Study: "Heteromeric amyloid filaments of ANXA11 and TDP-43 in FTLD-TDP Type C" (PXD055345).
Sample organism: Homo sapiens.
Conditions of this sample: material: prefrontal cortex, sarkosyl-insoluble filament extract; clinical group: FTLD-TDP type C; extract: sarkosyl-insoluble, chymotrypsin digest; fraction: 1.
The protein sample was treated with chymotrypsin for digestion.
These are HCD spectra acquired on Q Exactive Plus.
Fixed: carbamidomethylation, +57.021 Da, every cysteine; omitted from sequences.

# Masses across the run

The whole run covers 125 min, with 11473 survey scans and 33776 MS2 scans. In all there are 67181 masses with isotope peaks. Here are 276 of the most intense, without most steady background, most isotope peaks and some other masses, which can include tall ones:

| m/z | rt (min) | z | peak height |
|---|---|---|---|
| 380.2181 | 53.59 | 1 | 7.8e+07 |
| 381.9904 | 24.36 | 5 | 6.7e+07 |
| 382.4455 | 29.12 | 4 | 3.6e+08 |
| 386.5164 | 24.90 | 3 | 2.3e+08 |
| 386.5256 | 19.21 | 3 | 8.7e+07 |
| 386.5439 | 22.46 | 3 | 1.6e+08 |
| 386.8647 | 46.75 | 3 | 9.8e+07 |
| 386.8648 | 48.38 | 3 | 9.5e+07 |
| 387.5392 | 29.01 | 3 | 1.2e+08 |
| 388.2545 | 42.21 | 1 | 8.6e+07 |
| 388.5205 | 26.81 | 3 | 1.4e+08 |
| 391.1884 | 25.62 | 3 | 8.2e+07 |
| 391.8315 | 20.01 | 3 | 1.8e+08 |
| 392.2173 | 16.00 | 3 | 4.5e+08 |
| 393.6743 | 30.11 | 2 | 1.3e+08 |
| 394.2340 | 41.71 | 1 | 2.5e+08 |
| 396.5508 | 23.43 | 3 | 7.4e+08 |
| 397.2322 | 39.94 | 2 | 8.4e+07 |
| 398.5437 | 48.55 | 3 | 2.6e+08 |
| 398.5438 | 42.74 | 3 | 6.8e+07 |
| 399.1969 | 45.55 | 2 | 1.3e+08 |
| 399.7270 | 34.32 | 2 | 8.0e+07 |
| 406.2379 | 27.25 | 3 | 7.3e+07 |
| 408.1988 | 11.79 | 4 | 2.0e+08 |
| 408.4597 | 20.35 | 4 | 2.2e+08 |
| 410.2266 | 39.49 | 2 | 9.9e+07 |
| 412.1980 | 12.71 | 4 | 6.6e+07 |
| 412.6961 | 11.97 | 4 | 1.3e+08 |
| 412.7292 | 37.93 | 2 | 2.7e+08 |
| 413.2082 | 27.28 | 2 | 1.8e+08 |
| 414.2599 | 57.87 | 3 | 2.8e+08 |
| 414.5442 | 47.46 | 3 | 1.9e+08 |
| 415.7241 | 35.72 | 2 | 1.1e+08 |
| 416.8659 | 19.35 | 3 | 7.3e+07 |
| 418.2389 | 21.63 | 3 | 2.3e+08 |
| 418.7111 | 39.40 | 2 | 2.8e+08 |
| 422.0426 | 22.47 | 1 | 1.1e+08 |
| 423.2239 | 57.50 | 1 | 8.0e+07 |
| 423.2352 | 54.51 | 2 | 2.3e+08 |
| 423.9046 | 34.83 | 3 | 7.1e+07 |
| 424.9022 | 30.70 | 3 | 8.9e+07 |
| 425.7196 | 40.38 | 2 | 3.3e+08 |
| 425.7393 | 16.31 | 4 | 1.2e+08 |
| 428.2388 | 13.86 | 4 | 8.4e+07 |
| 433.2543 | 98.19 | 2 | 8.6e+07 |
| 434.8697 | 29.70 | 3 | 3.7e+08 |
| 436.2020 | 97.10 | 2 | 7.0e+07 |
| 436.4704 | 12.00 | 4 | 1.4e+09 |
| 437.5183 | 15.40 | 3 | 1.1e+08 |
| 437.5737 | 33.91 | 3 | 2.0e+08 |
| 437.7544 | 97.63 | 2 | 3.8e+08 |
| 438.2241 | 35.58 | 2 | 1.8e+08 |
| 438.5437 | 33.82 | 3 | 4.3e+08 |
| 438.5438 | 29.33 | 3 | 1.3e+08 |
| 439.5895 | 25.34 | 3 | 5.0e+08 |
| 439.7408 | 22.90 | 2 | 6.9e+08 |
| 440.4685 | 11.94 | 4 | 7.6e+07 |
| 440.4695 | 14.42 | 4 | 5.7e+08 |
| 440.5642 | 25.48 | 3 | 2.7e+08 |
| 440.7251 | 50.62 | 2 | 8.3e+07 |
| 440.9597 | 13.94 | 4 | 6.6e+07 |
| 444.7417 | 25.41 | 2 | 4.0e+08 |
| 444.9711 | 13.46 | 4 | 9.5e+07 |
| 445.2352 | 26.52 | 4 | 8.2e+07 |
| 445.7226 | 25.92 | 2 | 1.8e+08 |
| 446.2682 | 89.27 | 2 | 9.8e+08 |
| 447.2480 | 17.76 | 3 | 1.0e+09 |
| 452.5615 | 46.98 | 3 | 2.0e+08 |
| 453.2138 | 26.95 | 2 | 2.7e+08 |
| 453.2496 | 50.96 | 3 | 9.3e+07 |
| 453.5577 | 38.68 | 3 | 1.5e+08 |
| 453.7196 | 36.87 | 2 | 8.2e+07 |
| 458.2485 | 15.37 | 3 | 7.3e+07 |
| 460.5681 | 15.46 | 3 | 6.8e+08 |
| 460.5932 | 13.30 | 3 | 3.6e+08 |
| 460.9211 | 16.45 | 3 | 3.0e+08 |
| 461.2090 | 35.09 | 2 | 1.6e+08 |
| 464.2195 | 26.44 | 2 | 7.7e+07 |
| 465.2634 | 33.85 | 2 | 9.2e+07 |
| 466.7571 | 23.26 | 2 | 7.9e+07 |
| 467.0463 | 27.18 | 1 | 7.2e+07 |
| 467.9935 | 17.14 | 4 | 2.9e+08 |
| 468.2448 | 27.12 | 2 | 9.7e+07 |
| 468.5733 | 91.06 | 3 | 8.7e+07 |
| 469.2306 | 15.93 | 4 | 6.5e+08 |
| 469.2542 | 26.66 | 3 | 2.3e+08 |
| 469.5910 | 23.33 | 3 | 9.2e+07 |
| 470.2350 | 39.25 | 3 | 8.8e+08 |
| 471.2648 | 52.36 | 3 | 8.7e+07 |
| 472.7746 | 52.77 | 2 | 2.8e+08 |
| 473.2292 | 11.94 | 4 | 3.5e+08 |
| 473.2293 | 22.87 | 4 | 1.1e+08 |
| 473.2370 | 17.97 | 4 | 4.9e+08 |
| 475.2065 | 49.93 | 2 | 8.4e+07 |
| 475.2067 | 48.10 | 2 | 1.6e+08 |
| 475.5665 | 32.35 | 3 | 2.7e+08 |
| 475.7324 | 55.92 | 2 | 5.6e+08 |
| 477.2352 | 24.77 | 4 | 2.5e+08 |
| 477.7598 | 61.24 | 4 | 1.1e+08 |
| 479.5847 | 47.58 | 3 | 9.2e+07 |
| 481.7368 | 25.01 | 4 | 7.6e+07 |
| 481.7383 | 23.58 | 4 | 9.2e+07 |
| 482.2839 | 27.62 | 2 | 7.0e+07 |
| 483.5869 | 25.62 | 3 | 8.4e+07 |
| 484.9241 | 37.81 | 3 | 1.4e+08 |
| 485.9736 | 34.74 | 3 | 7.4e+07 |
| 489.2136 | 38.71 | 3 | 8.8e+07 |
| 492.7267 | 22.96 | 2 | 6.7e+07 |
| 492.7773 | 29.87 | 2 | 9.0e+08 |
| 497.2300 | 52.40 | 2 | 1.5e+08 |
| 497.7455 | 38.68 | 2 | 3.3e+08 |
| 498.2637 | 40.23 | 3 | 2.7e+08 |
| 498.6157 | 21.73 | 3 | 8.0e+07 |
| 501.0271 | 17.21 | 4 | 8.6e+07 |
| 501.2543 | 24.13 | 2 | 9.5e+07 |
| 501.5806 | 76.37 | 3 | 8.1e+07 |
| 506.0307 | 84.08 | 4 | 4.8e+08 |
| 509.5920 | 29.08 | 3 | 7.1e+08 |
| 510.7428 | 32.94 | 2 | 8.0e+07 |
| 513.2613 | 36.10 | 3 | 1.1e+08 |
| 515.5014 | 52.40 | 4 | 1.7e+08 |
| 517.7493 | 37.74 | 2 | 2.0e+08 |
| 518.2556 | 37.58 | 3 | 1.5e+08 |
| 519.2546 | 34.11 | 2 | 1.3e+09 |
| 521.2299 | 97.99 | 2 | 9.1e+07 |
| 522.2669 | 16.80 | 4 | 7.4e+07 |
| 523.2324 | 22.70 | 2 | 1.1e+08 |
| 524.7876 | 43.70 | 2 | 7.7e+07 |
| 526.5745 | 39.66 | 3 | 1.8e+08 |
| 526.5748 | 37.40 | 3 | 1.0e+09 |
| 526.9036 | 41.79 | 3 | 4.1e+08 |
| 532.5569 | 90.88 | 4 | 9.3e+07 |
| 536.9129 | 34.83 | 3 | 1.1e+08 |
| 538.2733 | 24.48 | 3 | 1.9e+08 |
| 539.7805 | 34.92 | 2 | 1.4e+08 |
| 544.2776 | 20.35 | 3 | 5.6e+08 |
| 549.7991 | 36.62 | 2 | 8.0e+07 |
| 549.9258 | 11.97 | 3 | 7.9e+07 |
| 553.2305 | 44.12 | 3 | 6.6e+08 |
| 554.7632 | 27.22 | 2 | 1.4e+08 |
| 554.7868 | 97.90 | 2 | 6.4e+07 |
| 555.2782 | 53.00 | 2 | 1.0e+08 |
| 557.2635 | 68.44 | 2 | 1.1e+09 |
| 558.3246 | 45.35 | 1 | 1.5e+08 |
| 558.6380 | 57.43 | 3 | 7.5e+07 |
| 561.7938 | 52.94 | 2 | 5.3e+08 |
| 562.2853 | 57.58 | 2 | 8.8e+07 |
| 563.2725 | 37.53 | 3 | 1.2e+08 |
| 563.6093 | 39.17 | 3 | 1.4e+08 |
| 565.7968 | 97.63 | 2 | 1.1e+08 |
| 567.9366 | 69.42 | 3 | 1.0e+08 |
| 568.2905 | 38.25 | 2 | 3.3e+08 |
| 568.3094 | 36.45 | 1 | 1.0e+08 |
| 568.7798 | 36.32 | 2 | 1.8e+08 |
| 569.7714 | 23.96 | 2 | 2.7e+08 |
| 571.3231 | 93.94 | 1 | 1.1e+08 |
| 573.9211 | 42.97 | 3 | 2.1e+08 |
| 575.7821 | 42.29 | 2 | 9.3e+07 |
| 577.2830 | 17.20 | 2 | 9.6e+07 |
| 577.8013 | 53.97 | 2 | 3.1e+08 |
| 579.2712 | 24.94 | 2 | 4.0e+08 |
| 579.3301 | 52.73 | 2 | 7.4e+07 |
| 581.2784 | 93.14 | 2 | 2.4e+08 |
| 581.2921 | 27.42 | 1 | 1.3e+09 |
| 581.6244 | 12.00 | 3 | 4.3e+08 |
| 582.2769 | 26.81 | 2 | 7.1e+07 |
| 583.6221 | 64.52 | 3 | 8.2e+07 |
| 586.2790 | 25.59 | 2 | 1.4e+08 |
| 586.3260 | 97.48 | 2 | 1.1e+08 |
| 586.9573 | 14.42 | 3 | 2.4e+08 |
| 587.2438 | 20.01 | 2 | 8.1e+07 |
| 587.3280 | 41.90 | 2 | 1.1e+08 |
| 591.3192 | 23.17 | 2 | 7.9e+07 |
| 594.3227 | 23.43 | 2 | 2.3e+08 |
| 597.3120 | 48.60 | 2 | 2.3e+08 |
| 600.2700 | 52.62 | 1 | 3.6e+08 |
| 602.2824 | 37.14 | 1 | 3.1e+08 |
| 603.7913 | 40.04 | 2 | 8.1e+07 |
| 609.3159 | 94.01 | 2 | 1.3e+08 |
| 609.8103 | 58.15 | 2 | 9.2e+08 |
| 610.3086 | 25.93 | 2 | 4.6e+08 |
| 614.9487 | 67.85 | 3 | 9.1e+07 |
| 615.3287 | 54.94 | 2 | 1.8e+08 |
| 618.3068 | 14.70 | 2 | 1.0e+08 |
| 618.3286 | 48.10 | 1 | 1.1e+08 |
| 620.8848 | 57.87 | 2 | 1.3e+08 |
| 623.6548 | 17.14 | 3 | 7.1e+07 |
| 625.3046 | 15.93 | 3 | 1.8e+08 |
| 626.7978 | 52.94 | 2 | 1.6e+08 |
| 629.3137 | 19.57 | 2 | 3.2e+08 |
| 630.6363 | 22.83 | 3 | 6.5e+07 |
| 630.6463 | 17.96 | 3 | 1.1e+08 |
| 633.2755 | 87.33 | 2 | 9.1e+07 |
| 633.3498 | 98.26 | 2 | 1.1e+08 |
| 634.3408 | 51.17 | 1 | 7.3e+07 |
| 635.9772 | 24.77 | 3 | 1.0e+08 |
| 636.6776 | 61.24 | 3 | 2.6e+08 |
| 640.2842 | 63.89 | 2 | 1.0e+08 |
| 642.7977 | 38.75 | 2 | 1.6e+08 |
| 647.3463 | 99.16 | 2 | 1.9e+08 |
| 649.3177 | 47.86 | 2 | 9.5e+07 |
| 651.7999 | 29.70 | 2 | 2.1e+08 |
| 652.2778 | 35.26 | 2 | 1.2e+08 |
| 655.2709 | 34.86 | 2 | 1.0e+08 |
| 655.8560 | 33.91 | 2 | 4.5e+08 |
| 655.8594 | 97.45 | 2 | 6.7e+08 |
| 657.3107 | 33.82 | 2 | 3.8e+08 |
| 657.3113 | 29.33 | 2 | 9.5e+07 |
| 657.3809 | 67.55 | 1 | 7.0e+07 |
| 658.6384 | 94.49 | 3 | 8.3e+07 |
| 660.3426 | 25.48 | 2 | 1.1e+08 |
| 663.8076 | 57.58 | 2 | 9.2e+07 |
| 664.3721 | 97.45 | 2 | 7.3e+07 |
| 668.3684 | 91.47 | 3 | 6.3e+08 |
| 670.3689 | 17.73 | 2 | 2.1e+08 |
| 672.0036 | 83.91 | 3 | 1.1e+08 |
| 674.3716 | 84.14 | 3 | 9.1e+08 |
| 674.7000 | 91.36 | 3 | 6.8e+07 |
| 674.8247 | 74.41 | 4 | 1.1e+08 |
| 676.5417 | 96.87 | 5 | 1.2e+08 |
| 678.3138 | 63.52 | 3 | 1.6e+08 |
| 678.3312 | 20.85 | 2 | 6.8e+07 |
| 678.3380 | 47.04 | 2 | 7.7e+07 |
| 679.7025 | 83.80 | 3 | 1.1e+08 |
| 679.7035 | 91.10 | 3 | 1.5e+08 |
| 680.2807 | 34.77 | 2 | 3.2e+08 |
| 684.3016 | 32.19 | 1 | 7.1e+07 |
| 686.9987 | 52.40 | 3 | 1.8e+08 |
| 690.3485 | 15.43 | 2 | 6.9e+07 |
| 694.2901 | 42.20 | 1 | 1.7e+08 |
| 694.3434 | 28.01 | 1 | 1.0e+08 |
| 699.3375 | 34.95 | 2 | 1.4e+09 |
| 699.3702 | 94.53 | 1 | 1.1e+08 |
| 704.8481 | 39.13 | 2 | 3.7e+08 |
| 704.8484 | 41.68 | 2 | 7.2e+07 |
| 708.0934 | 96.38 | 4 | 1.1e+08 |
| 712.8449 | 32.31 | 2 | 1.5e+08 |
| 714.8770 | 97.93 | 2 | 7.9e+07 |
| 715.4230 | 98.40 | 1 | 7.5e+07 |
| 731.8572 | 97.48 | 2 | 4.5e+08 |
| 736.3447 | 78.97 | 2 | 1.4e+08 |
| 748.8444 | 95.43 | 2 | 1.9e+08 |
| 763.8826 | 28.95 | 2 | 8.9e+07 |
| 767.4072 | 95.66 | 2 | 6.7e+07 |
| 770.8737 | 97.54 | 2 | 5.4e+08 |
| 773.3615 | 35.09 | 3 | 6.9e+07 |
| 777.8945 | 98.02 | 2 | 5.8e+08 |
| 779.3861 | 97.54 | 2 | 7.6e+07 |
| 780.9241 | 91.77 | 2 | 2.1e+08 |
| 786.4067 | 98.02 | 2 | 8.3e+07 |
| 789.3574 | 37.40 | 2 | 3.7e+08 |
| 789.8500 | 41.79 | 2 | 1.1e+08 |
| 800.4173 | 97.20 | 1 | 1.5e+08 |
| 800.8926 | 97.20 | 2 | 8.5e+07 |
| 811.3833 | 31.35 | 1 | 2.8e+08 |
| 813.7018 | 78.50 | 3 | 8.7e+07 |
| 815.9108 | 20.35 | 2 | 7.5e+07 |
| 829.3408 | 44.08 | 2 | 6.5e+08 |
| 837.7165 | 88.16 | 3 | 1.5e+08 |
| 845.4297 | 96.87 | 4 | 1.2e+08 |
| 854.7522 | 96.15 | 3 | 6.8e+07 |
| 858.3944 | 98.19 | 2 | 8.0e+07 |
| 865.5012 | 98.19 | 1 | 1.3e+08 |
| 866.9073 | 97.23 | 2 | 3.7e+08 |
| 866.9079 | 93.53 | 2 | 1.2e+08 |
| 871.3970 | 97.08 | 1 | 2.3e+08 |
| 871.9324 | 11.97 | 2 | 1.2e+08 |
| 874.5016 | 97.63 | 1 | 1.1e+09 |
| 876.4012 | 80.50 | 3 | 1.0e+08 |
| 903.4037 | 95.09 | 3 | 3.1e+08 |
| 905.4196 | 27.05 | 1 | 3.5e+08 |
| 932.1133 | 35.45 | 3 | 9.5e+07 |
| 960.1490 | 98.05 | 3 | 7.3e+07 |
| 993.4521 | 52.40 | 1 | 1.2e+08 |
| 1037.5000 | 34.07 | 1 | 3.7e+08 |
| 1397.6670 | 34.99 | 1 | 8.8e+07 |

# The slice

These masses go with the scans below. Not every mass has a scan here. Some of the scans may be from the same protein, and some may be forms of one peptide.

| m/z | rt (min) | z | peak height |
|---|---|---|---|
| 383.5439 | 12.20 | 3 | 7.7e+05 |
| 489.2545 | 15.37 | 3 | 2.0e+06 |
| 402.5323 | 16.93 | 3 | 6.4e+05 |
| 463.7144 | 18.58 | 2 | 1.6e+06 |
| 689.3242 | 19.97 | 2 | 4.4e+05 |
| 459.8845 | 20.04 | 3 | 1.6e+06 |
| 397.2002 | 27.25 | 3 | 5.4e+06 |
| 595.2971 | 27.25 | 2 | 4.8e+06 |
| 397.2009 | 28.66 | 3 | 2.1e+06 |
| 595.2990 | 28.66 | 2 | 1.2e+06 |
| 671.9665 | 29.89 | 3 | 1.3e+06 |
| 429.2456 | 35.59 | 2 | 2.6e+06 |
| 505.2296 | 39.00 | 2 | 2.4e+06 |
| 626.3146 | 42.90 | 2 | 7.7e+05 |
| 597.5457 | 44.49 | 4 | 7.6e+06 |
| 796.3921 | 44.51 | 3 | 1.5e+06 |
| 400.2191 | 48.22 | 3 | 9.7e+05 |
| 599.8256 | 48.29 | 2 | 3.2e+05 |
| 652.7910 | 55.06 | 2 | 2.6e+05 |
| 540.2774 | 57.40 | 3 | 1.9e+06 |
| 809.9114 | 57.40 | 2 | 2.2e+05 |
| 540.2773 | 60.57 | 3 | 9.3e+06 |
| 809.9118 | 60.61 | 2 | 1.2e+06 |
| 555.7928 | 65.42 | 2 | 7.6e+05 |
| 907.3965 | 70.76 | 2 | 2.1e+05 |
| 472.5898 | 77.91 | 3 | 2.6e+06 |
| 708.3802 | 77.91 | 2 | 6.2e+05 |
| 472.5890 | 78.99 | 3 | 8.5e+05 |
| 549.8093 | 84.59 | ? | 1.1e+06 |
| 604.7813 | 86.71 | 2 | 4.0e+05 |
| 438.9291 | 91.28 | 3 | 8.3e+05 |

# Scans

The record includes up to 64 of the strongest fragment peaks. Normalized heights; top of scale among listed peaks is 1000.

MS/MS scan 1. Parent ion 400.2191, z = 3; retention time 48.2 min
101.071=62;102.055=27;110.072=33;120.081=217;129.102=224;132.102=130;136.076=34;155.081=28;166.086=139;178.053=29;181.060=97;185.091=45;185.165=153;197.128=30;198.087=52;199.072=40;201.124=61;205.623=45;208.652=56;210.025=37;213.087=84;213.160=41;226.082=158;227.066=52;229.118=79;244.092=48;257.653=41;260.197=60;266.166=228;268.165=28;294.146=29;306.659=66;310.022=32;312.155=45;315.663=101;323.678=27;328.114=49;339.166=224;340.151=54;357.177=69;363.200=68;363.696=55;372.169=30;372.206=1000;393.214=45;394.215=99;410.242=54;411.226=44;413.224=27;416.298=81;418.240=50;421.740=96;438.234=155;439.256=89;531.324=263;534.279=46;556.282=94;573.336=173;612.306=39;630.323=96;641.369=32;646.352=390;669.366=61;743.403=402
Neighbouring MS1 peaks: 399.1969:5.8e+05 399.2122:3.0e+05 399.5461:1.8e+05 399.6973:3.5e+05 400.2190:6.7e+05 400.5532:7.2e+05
Top hit: QDLVPDDRKL (99%)
Source protein: Zinc finger protein 512 (ZNF512, Q96ME7)
Fragment ions: 372.206 y6++; 743.403 y6+; 646.352 y5+; 531.324 y4+; 266.166 y4++; 339.166 b3-H2O+; 226.082 b2-H2O+; 438.234 b4-H2O+; 185.165 int. LV-CO; 132.102 y1+; 394.215 p-H2O+++; 421.740 y7++; 213.087 int. PD; 416.298 y3+; 229.118 int. DL; 357.177 b3+; 363.200 y6-H2O++; 101.071 a1+; 201.124 int. DL-CO; 260.197 y2+; 208.652 y3++; 363.696 y6-NH3++; 340.151 b3-NH3+; 227.066 b2-NH3+; 328.114 int. PDD; 244.092 b2+; 534.279 b9++; 185.091 int. PD-CO; 312.155 int. VPD; 213.160 int. LV; 257.653 y4-NH3++; 612.306 int. PDDRK; 197.128 int. VP; 323.678 y5++; 413.224 y7-NH3++

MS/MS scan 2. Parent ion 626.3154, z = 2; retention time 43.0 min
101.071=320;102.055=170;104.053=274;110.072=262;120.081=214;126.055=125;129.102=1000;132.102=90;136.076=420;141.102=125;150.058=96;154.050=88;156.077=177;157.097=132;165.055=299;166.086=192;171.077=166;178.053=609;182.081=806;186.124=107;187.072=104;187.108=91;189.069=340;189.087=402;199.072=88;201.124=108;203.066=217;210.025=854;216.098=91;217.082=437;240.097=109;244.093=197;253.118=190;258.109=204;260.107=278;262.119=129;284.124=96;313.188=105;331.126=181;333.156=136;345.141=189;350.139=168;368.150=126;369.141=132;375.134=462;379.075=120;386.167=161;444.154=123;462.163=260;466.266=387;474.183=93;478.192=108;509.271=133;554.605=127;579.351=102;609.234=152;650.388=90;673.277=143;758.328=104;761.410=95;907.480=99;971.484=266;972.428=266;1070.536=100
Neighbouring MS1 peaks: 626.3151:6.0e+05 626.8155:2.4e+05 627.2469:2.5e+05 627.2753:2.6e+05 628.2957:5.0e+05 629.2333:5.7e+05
Top hit: SEQEQAIKGVY (99%)
Source protein: Protein tyrosine phosphatase domain-containing protein 1 (PTPDC1, A2A3K4)
Fragment ions: 182.081 y1+; 217.082 b2+; 136.076 imm. Y; 189.087 a2+; 466.266 y4+; 101.071 imm. Q; 971.484 b9+; 345.141 b3+; 102.055 imm. E; 386.167 int. QEQ; 673.277 b6+; 509.271 y9-H2O++; 313.188 int. QAI; 579.351 y5+; 1070.536 b10+; 907.480 y8+; 761.410 y7-NH3+; 474.183 b4+; 650.388 y6+; 199.072 b2-H2O+

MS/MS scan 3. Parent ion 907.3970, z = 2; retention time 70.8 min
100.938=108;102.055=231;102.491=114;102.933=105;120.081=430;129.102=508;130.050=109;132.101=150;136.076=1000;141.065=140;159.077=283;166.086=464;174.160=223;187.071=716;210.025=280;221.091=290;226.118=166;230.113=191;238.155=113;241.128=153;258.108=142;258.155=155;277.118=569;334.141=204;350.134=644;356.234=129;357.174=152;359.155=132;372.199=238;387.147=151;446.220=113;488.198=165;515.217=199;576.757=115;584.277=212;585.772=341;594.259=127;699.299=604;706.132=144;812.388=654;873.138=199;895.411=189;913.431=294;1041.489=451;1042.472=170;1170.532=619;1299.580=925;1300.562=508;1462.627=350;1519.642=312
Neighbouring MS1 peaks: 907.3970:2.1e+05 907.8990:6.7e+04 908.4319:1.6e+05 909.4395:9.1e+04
Top hit: TRNPDDITQEEYGEF (99%)
Source protein: Heat shock protein HSP 90-beta (HSP90AB1, P08238)
Fragment ions: 136.076 imm. Y; 1299.580 b11+; 187.071 int. GE; 812.388 b7+; 350.134 int. EYG; 1170.532 b10+; 699.299 b6+; 277.118 y2-H2O+; 166.086 y1+; 1041.489 b9+; 120.081 imm. F; 1462.627 b12+; 585.772 b10++; 1519.642 b13+; 913.431 b8+; 221.091 int. YG; 159.077 int. GE-CO; 372.199 b3+; 102.055 imm. E; 584.277 b5+; 334.141 y3-H2O+; 515.217 y4+; 230.113 int. TQ; 895.411 b8-H2O+; 488.198 int. TQEE; 258.155 b2+; 241.128 b2-NH3+; 387.147 int. QEE; 258.108 int. QE; 359.155 int. TQE; 576.757 b10-H2O++

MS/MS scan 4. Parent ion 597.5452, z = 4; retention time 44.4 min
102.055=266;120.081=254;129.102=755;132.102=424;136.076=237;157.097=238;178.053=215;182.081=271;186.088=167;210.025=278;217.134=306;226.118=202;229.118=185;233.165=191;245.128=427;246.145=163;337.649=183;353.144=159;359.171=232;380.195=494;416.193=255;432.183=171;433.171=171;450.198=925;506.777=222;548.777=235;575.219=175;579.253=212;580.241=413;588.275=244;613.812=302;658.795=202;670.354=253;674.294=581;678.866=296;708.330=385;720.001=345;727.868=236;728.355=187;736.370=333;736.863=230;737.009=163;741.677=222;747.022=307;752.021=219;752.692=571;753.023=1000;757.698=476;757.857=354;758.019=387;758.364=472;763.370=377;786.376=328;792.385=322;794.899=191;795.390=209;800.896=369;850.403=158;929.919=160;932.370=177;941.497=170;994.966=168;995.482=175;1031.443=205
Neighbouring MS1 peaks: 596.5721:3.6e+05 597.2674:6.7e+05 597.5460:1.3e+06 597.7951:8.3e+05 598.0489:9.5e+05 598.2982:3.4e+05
Top hit: VGNKCDLEDERVVGKEQGQNL (99%)
Source protein: Ras-related protein Rap-1A (RAP1A, P62834) (or a close relative)
Fragment ions: 753.023 b20+++ M+1; 450.198 b8-NH3++; 129.102 a2+; 674.294 b6+; 752.692 b20+++; 758.364 b13++ M+1; 132.102 y1+; 708.330 b12++; 763.370 y20+++; 800.896 y14++; 757.857 b13++; 736.370 y13++; 786.376 b14++; 792.385 y14-NH3++; 678.866 y12++; 102.055 imm. E; 670.354 y12-NH3++; 157.097 b2+; 727.868 y13-NH3++; 1031.443 b9+; 658.795 b11++; 229.118 y2-NH3+; 337.649 b6++; 994.966 y17++; 186.088 int. QG; 246.145 y2+

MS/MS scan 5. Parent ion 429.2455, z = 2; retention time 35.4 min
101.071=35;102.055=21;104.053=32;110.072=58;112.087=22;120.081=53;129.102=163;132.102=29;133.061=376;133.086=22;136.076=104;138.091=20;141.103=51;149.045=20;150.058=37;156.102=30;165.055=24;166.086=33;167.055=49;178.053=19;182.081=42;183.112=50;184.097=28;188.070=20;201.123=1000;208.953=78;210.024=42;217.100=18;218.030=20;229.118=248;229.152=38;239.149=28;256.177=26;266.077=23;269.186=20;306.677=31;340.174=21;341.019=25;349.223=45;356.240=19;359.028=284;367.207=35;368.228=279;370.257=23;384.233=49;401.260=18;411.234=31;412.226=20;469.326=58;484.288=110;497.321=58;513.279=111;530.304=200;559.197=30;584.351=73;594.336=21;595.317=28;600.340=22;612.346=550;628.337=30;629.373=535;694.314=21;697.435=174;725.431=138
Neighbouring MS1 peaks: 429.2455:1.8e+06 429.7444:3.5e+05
Top hit: DLVRQIN (99%)
Source protein: Ras-related protein Rap-1A (RAP1A, P62834) (or a close relative)
Fragment ions: 201.123 a2+; 612.346 b5+; 629.373 y5+; 133.061 y1+; 229.118 b2+; 530.304 y4+; 697.435 a6+; 725.431 b6+; 513.279 y4-NH3+; 484.288 b4+; 584.351 a5+; 497.321 int. LVRQ; 384.233 int. VRQ; 101.071 imm. Q; 306.677 b5++; 595.317 b5-NH3+; 256.177 int. VR; 112.087 imm. R-NH3; 594.336 b5-H2O+

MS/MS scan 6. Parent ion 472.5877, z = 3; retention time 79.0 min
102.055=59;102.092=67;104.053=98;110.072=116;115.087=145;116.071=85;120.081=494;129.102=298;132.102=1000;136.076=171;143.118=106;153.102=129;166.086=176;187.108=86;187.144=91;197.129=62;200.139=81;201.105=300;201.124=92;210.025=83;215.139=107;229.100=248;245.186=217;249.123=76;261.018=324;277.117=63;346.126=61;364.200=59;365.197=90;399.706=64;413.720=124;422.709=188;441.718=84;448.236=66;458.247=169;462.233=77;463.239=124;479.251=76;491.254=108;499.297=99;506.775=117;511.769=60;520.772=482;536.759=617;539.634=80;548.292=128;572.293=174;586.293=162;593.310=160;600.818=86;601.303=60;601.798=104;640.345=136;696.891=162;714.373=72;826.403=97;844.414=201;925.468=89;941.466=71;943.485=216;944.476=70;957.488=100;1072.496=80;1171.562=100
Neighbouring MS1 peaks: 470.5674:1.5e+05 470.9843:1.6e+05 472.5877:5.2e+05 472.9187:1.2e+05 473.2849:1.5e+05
Top hit: RVKDTEDVPMIL (99%)
Source protein: Ras-related protein Rap-1A (RAP1A, P62834)
Fragment ions: 132.102 y1+; 120.081 b2-NH3++; 520.772 b9++; 245.186 y2+; 943.485 b8+; 844.414 b7+; 422.709 b7++; 586.293 b10++; 463.239 b8-H2O++; 1171.562 b10+; 499.297 b4+; 104.053 imm. M; 826.403 b7-H2O+; 365.197 b6++; 925.468 b8-H2O+; 346.126 int. DTE; 511.769 b9-H2O++; 102.055 imm. E

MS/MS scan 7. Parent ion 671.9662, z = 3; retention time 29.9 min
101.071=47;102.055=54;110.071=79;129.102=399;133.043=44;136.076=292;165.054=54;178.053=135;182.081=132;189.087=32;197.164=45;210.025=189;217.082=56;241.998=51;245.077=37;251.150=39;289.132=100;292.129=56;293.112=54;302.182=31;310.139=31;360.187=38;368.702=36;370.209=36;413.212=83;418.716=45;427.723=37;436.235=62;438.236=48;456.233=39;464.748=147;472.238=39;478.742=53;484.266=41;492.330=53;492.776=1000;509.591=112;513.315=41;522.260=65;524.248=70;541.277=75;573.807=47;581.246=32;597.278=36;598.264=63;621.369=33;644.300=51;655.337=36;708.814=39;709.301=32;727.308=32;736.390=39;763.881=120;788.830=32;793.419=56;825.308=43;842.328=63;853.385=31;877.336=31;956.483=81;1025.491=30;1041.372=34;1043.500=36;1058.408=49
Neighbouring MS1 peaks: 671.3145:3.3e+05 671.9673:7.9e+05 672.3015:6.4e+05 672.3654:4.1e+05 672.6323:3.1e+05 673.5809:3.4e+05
Top hit: KIIHEDGYSEDECKQY (99%)
Source protein: Guanine nucleotide-binding protein G(i) subunit alpha-3 (GNAI3, P08754)
Fragment ions: 136.076 imm. Y; 182.081 y1+; 956.483 b8+; 110.071 imm. H; 522.260 b9++; 842.328 y6+; 598.264 y4+; 292.129 y2-H2O+; 793.419 b7+; 293.112 y2-NH3+; 102.055 imm. E; 492.330 b4+; 478.742 b8++; 644.300 b11++; 1058.408 y8+; 438.236 y3+; 101.071 imm. Q; 133.043 imm. C(cam); 825.308 y6-NH3+; 708.814 b12++; 736.390 b6+; 360.187 b6-NH3++; 368.702 b6++; 1043.500 b9+; 1041.372 y8-NH3+; 621.369 b5+; 709.301 y5-H2O+; 788.830 b13++; 727.308 y5+; 310.139 y2+; 302.182 b5-H2O++; 1025.491 b9-H2O+

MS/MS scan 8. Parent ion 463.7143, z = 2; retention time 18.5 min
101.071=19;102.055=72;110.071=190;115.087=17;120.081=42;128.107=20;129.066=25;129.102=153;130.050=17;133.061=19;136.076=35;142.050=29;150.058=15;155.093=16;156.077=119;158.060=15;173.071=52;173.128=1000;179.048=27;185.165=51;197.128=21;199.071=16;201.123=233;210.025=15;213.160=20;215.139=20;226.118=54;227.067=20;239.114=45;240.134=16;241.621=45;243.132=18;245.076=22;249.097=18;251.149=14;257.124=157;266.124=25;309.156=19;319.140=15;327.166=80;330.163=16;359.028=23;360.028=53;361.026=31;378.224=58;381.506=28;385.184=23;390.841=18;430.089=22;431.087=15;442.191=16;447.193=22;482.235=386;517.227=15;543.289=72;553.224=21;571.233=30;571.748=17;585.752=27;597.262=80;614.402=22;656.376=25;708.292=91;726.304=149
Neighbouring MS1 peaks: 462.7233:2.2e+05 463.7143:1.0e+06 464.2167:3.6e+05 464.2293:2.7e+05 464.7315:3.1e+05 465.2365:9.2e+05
Top hit: SLEDPQTH (99%)
Source protein: Heat shock protein HSP 90-beta (HSP90AB1, P08238) (or a close relative)
Fragment ions: 173.128 a2+; 482.235 y4+; 201.123 b2+; 110.071 imm. H; 257.124 y2+; 726.304 y6+; 156.077 y1+; 708.292 y6-H2O+; 327.166 int. PQT; 597.262 y5+; 102.055 imm. E; 226.118 int. PQ; 241.621 y4++; 239.114 y2-H2O+; 385.184 y3+; 245.076 int. ED; 215.139 int. LE-CO; 227.067 int. ED-H2O; 309.156 int. PQT-H2O; 101.071 imm. Q; 243.132 int. LE; 442.191 int. DPQT; 330.163 b3+

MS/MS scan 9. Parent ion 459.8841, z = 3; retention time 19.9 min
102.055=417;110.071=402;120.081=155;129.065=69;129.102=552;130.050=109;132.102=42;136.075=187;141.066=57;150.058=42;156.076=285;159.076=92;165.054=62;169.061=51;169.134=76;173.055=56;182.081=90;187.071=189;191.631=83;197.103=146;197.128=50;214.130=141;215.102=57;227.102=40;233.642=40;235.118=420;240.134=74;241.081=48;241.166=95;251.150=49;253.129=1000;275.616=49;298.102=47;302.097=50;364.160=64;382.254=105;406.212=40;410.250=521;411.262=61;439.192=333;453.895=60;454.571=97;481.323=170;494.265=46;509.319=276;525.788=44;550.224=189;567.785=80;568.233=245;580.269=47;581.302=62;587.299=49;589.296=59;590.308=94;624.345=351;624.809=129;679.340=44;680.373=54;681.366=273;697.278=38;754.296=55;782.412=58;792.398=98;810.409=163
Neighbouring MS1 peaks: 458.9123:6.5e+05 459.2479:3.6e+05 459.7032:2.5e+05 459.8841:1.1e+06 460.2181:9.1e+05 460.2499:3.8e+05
Top hit: GRPVVDGEEGEPH (99%)
Source protein: Dual specificity mitogen-activated protein kinase kinase 2 (MAP2K2, P36507)
Fragment ions: 253.129 y2+; 410.250 b4+; 235.118 y2-H2O+; 102.055 imm. E; 110.071 imm. H; 624.345 b6+; 439.192 y4+; 156.076 y1+; 509.319 b5+; 681.366 b7+; 568.233 y5+; 550.224 y5-H2O+; 187.071 int. GE; 481.323 a5+; 810.409 b8+; 197.103 b2-NH3+; 214.130 b2+; 382.254 a4+; 792.398 b8-H2O+; 159.076 int. GE-CO; 169.134 int. PV-CO; 364.160 y3-H2O+; 782.412 a8+; 215.102 int. VD; 173.055 int. DG; 754.296 y7+; 169.061 int. GE-H2O; 302.097 int. DGE; 197.128 int. PV; 275.616 y5-H2O++; 227.102 int. EP; 697.278 y6+

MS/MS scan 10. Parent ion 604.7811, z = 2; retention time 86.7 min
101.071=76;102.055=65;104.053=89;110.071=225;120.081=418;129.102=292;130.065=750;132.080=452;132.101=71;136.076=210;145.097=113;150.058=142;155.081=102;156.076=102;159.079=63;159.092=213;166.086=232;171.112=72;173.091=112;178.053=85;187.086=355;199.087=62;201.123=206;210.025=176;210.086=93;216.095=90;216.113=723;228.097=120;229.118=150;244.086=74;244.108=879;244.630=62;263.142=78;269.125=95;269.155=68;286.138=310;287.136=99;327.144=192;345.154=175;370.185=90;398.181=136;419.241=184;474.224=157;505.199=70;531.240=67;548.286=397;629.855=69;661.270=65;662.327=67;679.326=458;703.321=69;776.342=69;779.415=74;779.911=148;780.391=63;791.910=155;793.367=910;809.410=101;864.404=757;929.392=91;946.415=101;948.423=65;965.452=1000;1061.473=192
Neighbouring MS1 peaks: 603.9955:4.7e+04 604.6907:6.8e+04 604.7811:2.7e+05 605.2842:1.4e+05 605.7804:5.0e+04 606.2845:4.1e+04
Top hit: GWTANMERIM (99%)
Source protein: Heat shock protein HSP 90-beta (HSP90AB1, P08238) (or a close relative)
Fragment ions: 965.452 y8+; 793.367 y6+; 244.108 b2+; 864.404 y7+; 216.113 a2+; 679.326 y5+; 548.286 y4+; 159.092 imm. W; 327.144 b3-H2O+; 419.241 y3+; 345.154 b3+; 474.224 y8-H2O++; 150.058 y1+; 398.181 b4-H2O+; 145.097 int. TA-CO; 173.091 int. TA; 155.081 int. TA-H2O; 946.415 b8+; 287.136 int. TAN; 269.125 int. TAN-H2O; 929.392 b8-NH3+; 104.053 imm. M; 263.142 y2+; 776.342 y6-NH3+; 102.055 imm. E; 948.423 y8-NH3+; 661.270 b6+

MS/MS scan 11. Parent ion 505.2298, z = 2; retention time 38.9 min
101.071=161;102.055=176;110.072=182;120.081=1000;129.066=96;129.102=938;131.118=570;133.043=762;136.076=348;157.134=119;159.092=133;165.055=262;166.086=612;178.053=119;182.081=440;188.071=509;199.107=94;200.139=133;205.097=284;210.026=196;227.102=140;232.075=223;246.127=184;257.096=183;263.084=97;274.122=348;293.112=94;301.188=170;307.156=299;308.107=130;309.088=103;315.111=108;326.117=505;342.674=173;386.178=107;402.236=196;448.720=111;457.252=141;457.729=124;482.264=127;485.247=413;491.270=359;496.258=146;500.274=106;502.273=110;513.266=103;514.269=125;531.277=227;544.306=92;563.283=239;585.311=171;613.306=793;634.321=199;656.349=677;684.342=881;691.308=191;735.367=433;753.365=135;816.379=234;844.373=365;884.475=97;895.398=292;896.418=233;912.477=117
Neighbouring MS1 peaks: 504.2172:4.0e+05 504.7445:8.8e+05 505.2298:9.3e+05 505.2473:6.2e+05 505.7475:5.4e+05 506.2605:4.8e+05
Top hit: RDGGVQACF (99%)
Source protein: Guanine nucleotide-binding protein G(i) subunit alpha-3 (GNAI3, P08754)
Fragment ions: 120.081 imm. F; 684.342 b7+; 613.306 b6+; 133.043 imm. C(cam); 656.349 a7+; 166.086 y1+; 326.117 y2+; 485.247 b5+; 844.373 b8+; 307.156 b6++; 816.379 a8+; 342.674 b7++; 585.311 a6+; 101.071 imm. Q; 457.252 a5+; 308.107 y2-H2O+; 386.178 b4+

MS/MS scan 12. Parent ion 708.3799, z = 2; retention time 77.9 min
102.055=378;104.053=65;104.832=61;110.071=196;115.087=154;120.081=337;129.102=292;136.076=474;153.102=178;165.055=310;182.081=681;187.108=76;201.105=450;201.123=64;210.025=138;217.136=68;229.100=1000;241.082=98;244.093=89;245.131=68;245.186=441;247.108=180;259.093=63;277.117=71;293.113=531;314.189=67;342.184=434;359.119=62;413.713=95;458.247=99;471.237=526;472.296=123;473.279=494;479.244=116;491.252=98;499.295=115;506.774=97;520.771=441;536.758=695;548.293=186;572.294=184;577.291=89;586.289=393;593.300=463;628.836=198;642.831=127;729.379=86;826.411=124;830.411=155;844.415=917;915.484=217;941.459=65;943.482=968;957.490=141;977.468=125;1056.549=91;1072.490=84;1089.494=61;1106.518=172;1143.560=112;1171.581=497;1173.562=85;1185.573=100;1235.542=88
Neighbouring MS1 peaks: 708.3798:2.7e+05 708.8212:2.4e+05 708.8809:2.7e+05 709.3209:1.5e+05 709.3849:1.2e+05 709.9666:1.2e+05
The same neutral mass as scan 6, in a different charge state. The peaks in common include that scan's b4+, b7+, b8+, b9++, b10+, b10++ and y2+.
Top hit: RVKDTEDVPMIL (99%)
Source protein: Ras-related protein Rap-1A (RAP1A, P62834)
Fragment ions: 943.482 b8+; 844.415 b7+; 1171.581 b10+; 473.279 y4+; 520.771 b9++; 245.186 y2+; 342.184 int. PMI; 586.289 b10++; 102.055 imm. E; 915.484 a8+; 642.831 b11++; 826.411 b7-H2O+; 499.295 b4+; 1143.560 y10-NH3+; 577.291 b10-H2O++; 729.379 b6+; 104.053 imm. M

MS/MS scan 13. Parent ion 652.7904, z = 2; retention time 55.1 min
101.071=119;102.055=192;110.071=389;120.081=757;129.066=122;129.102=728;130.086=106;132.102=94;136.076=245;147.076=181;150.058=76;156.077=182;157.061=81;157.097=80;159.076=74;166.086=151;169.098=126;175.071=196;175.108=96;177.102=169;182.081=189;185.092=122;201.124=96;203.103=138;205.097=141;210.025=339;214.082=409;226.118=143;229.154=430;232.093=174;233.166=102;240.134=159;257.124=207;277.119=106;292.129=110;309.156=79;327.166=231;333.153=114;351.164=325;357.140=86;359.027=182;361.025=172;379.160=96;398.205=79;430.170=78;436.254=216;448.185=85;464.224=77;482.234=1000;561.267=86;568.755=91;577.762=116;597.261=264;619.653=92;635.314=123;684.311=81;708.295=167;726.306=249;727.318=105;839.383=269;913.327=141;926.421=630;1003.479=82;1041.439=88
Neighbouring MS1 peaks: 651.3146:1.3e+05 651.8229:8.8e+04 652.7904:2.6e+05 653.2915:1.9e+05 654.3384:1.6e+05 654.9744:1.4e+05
Compared with scan 8, this peptide measures about 378.15 Da heavier. The peaks in common include scan 8's y1+, y2+, y4+, y5+ and y6+.
Top hit: SSGFSLEDPQTH (99%)
Source protein: Heat shock protein HSP 90-beta (HSP90AB1, P08238) (or a close relative)
Fragment ions: 482.234 y4+; 120.081 imm. F; 926.421 y8+; 214.082 b3-H2O+; 110.071 imm. H; 351.164 a4+; 839.383 y7+; 597.261 y5+; 726.306 y6+; 327.166 int. PQT; 257.124 y2+; 175.071 b2+; 102.055 imm. E; 156.077 y1+; 147.076 a2+; 232.093 b3+; 177.102 int. GF-CO; 708.295 y6-H2O+; 226.118 int. PQ; 205.097 int. GF; 101.071 imm. Q; 292.129 int. SGF; 201.124 int. SL; 379.160 b4+; 561.267 b6-H2O+; 448.185 b5-H2O+; 157.061 b2-H2O+; 309.156 int. PQT-H2O; 464.224 y4-H2O+

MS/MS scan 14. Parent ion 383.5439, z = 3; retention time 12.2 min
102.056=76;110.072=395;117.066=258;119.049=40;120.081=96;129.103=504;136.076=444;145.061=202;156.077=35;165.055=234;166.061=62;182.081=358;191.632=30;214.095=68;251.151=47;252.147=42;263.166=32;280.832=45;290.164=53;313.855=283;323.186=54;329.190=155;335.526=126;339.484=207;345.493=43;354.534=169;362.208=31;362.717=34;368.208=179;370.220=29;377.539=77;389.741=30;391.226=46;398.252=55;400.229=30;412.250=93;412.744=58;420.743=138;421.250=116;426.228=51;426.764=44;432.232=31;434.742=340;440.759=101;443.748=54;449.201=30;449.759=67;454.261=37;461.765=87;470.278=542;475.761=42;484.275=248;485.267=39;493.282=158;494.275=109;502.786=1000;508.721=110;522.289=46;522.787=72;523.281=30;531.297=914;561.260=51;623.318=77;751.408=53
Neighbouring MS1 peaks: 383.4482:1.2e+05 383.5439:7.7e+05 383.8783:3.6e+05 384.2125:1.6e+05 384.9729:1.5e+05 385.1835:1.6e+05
Top hit: SGPRKGREVY (99%)
Source protein: Large ribosomal subunit protein eL18 (RPL18, Q07020)
Fragment ions: 502.786 y8++; 531.297 y9++; 136.076 imm. Y; 182.081 y1+; 434.742 b8++; 117.066 a2+; 484.275 b9++; 145.061 b2+; 354.534 y9+++; 335.526 y8+++; 494.275 y8-NH3++; 623.318 y5+; 377.539 p-H2O+++; 102.056 imm. E; 522.787 y9-NH3++; 751.408 y6+; 426.228 b8-NH3++; 522.289 y9-H2O++; 475.761 b9-NH3++; 454.261 y7++; 370.220 b7++

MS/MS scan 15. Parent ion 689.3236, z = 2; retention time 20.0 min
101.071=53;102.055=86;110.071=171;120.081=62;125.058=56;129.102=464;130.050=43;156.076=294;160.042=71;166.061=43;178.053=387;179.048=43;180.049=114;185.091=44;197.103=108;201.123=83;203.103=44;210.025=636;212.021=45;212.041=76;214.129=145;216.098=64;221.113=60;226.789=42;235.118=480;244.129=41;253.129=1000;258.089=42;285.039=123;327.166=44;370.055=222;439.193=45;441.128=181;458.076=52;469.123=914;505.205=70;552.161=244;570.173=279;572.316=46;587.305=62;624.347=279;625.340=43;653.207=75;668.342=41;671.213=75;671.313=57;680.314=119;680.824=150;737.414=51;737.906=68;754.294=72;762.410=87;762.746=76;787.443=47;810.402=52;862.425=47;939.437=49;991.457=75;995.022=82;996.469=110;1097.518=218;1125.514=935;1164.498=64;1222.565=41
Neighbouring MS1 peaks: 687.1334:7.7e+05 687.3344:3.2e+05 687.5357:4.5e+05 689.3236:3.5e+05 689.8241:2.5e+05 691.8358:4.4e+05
The same neutral mass as scan 9, in a different charge state and at about the same time. Shared peaks include scan 9's b2+, b6+, b8+, y1+, y2+, y4+ and y7+.
Top hit: GRPVVDGEEGEPH (99%)
Source protein: Dual specificity mitogen-activated protein kinase kinase 2 (MAP2K2, P36507)
Fragment ions: 253.129 y2+; 1125.514 b11+; 235.118 y2-H2O+; 156.076 y1+; 624.347 b6+; 1097.518 a11+; 110.071 imm. H; 214.129 b2+; 680.314 p-H2O++; 996.469 b10+; 197.103 b2-NH3+; 102.055 imm. E; 754.294 y7+; 1164.498 y11+; 810.402 b8+; 939.437 b9+; 439.193 y4+; 1222.565 b12+

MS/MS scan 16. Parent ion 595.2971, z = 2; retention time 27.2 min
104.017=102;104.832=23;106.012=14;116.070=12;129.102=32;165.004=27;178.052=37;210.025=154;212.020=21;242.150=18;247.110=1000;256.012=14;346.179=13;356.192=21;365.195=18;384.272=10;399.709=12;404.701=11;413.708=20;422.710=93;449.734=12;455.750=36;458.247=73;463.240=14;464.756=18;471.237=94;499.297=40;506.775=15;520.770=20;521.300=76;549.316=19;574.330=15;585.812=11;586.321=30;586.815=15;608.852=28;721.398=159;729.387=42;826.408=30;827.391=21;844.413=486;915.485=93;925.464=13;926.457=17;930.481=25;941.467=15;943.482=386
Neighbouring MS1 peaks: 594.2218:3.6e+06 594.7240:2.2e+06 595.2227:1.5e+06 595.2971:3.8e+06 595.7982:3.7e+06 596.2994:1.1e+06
Relative to scan 6, the neutral mass is about 226.16 Da lighter. Shared peaks include scan 6's b4+, b6++, b7+, b7++, b8+ and b9++.
Top hit: RVKDTEDVPM (99%)
Source protein: Ras-related protein Rap-1A (RAP1A, P62834)
Fragment ions: 247.110 y2+; 844.413 b7+; 943.482 b8+; 915.485 a8+; 422.710 b7++; 729.387 b6+; 499.297 b4+; 826.408 b7-H2O+; 827.391 b7-NH3+; 356.192 b6-H2O++; 520.770 b9++; 413.708 b7-H2O++; 365.195 b6++; 926.457 b8-NH3+; 463.240 b8-H2O++; 925.464 b8-H2O+; 346.179 y3+; 384.272 b3+

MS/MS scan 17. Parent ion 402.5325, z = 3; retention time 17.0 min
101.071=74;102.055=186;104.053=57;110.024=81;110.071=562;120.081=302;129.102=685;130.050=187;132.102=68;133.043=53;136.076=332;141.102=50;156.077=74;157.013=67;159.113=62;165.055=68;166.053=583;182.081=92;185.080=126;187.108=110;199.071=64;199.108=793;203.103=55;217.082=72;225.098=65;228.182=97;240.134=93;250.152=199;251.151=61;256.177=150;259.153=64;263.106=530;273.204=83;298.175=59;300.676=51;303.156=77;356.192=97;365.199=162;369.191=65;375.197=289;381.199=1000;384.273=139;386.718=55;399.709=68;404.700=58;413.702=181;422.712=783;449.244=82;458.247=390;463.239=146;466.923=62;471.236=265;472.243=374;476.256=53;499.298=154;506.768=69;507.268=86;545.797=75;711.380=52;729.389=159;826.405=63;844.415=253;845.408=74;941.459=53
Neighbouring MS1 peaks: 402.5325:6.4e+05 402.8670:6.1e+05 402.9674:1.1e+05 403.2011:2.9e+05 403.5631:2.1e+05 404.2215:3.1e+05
Against scan 16, the neutral mass is about 16.00 Da heavier. Recurring here: that scan's b3+, b4+, b6+, b6++, b7+ and b7++. Shifted by that mass: that scan's y2+ to 263.106.
Top hit: RVKDTEDVPM[Oxidation] (99%)
Source protein: Ras-related protein Rap-1A (RAP1A, P62834)
Fragment ions: 381.199 p-CH4SO+++; 199.108 y2-CH4SO+; 422.712 b7++; 166.053 y1+; 263.106 y2+; 472.243 b8++; 120.081 b2-NH3++; 844.415 b7+; 250.152 b4++; 102.055 imm. E; 413.702 b7-H2O++; 365.199 b6++; 729.389 b6+; 499.298 b4+; 256.177 b2+; 463.239 b8-H2O++; 384.273 b3+; 356.192 b6-H2O++; 228.182 a2+; 826.405 b7-H2O+; 298.175 y3-CH4SO+; 104.053 imm. M; 711.380 b6-H2O+; 300.676 b5++

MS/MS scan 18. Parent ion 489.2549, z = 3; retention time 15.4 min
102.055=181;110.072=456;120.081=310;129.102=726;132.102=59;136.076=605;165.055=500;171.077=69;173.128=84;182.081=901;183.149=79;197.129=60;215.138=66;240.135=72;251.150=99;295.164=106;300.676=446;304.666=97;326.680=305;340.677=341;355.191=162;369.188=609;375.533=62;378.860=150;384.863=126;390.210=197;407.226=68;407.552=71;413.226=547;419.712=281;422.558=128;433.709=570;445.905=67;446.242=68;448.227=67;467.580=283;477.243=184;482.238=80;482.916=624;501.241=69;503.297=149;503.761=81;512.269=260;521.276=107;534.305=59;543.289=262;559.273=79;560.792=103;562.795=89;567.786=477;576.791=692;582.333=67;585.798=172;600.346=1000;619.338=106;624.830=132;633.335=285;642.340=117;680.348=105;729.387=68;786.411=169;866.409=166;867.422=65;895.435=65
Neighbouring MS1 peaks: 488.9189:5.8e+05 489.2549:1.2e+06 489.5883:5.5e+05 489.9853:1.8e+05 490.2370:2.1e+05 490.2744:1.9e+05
Top hit: TVRADHGEPIGRGT (90%)
Source protein: Heat shock protein HSP 90-beta (HSP90AB1, P08238)
Fragment ions: 600.346 y6+; 369.188 b7++; 433.709 b8++; 110.072 imm. H; 300.676 y6++; 340.677 b6++; 543.289 b5+; 390.210 y4+; 102.055 y1-H2O+; 786.411 y8+; 866.409 b8+; 503.297 y5+; 680.348 b6+; 173.128 a2+; 482.238 b9++; 729.387 y7+; 582.333 y6-H2O+

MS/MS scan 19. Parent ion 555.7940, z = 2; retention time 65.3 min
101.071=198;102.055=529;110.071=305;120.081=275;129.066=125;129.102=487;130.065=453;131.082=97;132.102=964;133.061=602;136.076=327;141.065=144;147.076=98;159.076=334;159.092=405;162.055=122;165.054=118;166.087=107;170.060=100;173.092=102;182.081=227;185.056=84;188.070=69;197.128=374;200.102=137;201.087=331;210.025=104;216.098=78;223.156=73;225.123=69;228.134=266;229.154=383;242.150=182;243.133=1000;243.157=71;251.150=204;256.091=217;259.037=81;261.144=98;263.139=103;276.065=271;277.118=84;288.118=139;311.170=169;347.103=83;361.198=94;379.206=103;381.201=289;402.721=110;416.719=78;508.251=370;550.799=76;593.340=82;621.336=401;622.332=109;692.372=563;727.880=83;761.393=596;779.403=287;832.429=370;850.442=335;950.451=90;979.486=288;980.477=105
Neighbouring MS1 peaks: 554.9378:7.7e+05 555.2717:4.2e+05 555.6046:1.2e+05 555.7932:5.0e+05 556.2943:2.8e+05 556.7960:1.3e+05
Top hit: HLQELASAEL (99%)
Source protein: Zinc finger protein 512 (ZNF512, Q96ME7)
Fragment ions: 243.133 y2-H2O+; 132.102 y1+; 761.393 b7-H2O+; 692.372 b6+; 102.055 imm. E; 621.336 b5+; 508.251 b4+; 832.429 b8-H2O+; 850.442 b8+; 159.076 int. AS; 201.087 int. AE; 110.071 imm. H; 381.201 b7-H2O++; 979.486 b9+; 779.403 b7+; 251.150 b2+; 101.071 imm. Q; 242.150 int. LQ; 311.170 b5++; 141.065 int. AS-H2O; 288.118 int. SAE; 379.206 b3+; 173.092 int. AE-CO; 261.144 y2+; 131.082 int. AS-CO; 361.198 b3-H2O+; 593.340 a5+; 416.719 b8-H2O++; 223.156 a2+

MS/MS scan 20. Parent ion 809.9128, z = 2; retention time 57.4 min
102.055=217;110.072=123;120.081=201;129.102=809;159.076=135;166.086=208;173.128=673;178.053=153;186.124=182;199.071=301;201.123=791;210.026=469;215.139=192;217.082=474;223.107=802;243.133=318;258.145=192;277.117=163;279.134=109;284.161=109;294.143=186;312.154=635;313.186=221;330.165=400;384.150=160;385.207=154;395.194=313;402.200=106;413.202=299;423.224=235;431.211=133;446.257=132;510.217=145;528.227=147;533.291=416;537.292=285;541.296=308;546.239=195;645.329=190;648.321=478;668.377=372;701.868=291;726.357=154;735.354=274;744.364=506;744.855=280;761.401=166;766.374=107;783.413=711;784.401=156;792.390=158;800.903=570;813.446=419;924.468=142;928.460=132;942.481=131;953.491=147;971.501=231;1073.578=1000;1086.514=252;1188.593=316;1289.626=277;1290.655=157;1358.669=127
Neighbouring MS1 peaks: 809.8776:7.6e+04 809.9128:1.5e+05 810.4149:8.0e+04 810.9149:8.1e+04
Top hit: ESLTDPSKLDSGKEL (99%)
Source protein: Heat shock protein HSP 90-beta (HSP90AB1, P08238) (or a close relative)
Fragment ions: 1073.578 y10+; 201.123 int. SL; 173.128 int. SL-CO; 312.154 b3-H2O+; 800.903 p-H2O++; 744.364 b14++; 648.321 y6+; 217.082 b2+; 533.291 y5+; 330.165 b3+; 243.133 y2-H2O+; 1188.593 y11+; 541.296 int. PSKLD; 199.071 b2-H2O+; 413.202 b4-H2O+; 701.868 y13++; 537.292 y10++; 735.354 b14-H2O++; 1086.514 b10+; 971.501 b9+; 313.186 int. PSK; 102.055 a1+; 546.239 b5+; 215.139 int. LT; 258.145 int. KE; 645.329 y12++; 186.124 int. GK; 761.401 y7+; 953.491 b9-H2O+; 528.227 b5-H2O+; 431.211 b4+; 446.257 y4+; 1358.669 b13+

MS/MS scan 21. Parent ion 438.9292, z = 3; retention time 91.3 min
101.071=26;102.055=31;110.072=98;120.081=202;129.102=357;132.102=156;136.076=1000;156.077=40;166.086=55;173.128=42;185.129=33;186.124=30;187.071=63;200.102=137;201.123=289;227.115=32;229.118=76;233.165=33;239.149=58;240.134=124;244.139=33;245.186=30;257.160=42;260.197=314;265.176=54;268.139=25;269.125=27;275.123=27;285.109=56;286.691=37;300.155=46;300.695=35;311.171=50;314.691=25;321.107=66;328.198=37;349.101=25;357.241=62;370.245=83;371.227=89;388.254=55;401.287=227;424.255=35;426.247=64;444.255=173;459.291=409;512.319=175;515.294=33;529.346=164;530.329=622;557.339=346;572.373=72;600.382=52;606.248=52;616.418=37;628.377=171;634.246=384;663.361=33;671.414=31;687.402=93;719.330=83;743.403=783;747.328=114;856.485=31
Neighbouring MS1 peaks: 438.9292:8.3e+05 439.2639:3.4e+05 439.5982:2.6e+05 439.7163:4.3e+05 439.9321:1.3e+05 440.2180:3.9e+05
Top hit: SRISLADIAQKL (99%)
Source protein: 26S proteasome non-ATPase regulatory subunit 3 (PSMD3, O43242)
Fragment ions: 743.403 b7+; 459.291 y4+; 557.339 b5+; 260.197 y2+; 444.255 b4+; 628.377 b6+; 529.346 a5+; 132.102 y1+; 687.402 y6+; 371.227 y3-NH3+; 370.245 y3-H2O+; 572.373 y5+; 426.247 b4-H2O+; 388.254 y3+; 600.382 a6+; 300.155 int. LAD; 286.691 y5++; 328.198 int. AQK; 244.139 b2+; 227.115 b2-NH3+; 856.485 b8+; 101.071 imm. Q; 314.691 b6++

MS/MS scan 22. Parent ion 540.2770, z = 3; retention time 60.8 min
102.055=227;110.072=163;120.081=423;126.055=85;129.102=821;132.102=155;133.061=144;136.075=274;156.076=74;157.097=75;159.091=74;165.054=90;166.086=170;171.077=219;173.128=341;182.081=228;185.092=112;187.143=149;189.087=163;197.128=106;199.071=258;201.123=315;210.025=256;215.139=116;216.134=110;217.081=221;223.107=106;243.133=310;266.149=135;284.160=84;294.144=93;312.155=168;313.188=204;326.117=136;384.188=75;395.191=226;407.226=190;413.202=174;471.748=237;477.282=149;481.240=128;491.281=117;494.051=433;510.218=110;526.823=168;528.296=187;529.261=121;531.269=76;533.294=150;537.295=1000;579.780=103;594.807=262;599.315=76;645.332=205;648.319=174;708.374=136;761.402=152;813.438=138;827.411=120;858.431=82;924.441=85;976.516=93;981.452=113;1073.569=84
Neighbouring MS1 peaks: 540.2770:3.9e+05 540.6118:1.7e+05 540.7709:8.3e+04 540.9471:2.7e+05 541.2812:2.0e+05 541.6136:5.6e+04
The same neutral mass as scan 20, in a different charge state, but 3 min later. Shared peaks include scan 20's b2+, y5+, y6+, y7+, y10++ and y12++.
Top hit: ESLTDPSKLDSGKEL (99%)
Source protein: Heat shock protein HSP 90-beta (HSP90AB1, P08238) (or a close relative)
Fragment ions: 537.295 y10++; 243.133 y2-H2O+; 594.807 y11++; 199.071 b2-H2O+; 102.055 a1+; 217.081 b2+; 645.332 y12++; 313.188 int. PSK; 648.319 y6+; 413.202 b4-H2O+; 312.155 b3-H2O+; 189.087 a2+; 132.102 y1+; 761.402 y7+; 533.294 y5+

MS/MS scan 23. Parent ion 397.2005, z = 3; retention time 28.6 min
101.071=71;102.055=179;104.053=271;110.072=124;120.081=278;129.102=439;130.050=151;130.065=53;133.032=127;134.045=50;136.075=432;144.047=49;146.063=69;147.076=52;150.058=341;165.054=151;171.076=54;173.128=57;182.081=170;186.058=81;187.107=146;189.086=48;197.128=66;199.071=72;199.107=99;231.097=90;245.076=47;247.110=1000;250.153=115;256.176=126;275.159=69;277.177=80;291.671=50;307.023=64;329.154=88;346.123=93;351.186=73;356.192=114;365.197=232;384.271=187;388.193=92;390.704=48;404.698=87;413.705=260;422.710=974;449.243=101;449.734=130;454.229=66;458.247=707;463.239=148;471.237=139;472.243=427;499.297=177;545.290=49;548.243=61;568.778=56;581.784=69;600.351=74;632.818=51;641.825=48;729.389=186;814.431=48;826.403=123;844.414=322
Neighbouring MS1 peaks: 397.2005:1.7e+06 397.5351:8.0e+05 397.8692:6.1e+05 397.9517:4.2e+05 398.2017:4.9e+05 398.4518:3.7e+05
The same neutral mass as scan 16, in a different charge state. The peaks in common include scan 16's b3+, b4+, b6+, b6++, b7+, b7++ and y2+.
Top hit: RVKDTEDVPM (99%)
Source protein: Ras-related protein Rap-1A (RAP1A, P62834)
Fragment ions: 247.110 y2+; 422.710 b7++; 472.243 b8++; 150.058 y1+; 844.414 b7+; 120.081 b2-NH3++; 104.053 imm. M; 413.705 b7-H2O++; 365.197 b6++; 384.271 b3+; 729.389 b6+; 102.055 imm. E; 499.297 b4+; 463.239 b8-H2O++; 256.176 b2+; 826.403 b7-H2O+; 250.153 b4++; 356.192 b6-H2O++; 346.123 int. DTE; 231.097 int. TE; 600.351 b5+; 197.128 int. VP; 291.671 b5-H2O++; 245.076 int. ED

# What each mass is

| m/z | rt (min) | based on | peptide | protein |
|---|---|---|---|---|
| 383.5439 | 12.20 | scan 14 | SGPRKGREVY | RPL18 |
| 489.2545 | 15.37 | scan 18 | TVRADHGEPIGRGT | HSP90AB1 |
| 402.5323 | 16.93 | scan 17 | RVKDTEDVPM[Oxidation] | RAP1A |
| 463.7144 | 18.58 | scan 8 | SLEDPQTH | HSP90AB1 (or a close relative) |
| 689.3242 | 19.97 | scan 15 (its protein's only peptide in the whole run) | GRPVVDGEEGEPH | MAP2K2 (rests on one peptide) |
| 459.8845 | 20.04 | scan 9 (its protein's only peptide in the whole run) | GRPVVDGEEGEPH | MAP2K2 (rests on one peptide) |
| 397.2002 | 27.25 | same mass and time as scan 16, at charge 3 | RVKDTEDVPM | RAP1A |
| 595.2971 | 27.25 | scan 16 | RVKDTEDVPM | RAP1A |
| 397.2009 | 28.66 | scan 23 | RVKDTEDVPM | RAP1A |
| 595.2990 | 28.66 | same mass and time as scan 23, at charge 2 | RVKDTEDVPM | RAP1A |
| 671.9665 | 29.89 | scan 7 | KIIHEDGYSEDECKQY | GNAI3 |
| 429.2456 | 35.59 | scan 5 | DLVRQIN | RAP1A (or a close relative) |
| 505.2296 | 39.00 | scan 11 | RDGGVQACF | GNAI3 |
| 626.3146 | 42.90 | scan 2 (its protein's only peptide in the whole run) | SEQEQAIKGVY | PTPDC1 (rests on one peptide) |
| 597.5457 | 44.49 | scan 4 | VGNKCDLEDERVVGKEQGQNL | RAP1A (or a close relative) |
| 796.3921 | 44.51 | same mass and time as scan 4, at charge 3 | VGNKCDLEDERVVGKEQGQNL | RAP1A (or a close relative) |
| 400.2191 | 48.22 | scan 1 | QDLVPDDRKL | ZNF512 |
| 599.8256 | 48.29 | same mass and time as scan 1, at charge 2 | QDLVPDDRKL | ZNF512 |
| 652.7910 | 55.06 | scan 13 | SSGFSLEDPQTH | HSP90AB1 (or a close relative) |
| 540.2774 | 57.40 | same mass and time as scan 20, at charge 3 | ESLTDPSKLDSGKEL | HSP90AB1 (or a close relative) |
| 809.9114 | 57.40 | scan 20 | ESLTDPSKLDSGKEL | HSP90AB1 (or a close relative) |
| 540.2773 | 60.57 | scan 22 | ESLTDPSKLDSGKEL | HSP90AB1 (or a close relative) |
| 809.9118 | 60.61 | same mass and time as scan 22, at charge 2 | ESLTDPSKLDSGKEL | HSP90AB1 (or a close relative) |
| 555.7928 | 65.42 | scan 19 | HLQELASAEL | ZNF512 |
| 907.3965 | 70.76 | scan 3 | TRNPDDITQEEYGEF | HSP90AB1 |
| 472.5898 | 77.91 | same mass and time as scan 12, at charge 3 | RVKDTEDVPMIL | RAP1A |
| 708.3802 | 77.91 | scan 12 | RVKDTEDVPMIL | RAP1A |
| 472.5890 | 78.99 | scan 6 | RVKDTEDVPMIL | RAP1A |
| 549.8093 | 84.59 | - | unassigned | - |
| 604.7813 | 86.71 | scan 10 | GWTANMERIM | HSP90AB1 (or a close relative) |
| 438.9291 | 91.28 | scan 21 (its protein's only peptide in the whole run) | SRISLADIAQKL | PSMD3 (rests on one peptide) |

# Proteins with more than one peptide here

- Scans 1 and 19: 2 peptides of Zinc finger protein 512 (ZNF512, Q96ME7). These scans cover residues 349-358 and 369-378 of its 567 residues.
- Scans 3, 8, 10, 13, 18, 20 and 22: 6 peptides of Heat shock protein HSP 90-beta (HSP90AB1, P08238). These scans cover residues 57-71, 166-179, 290-304, 597-606 and 665-676 of its 724 residues. 4 of the peptides could also come from a close relative.
- Scans 4, 5, 6, 12, 16, 17 and 23: 4 peptides of Ras-related protein Rap-1A (RAP1A, P62834). These scans cover residues 102-134 and 160-166 of its 184 residues. 2 of the peptides could also come from a close relative.
- Scans 7 and 11: 2 peptides of Guanine nucleotide-binding protein G(i) subunit alpha-3 (GNAI3, P08754). These scans cover residues 54-69 and 132-140 of its 354 residues.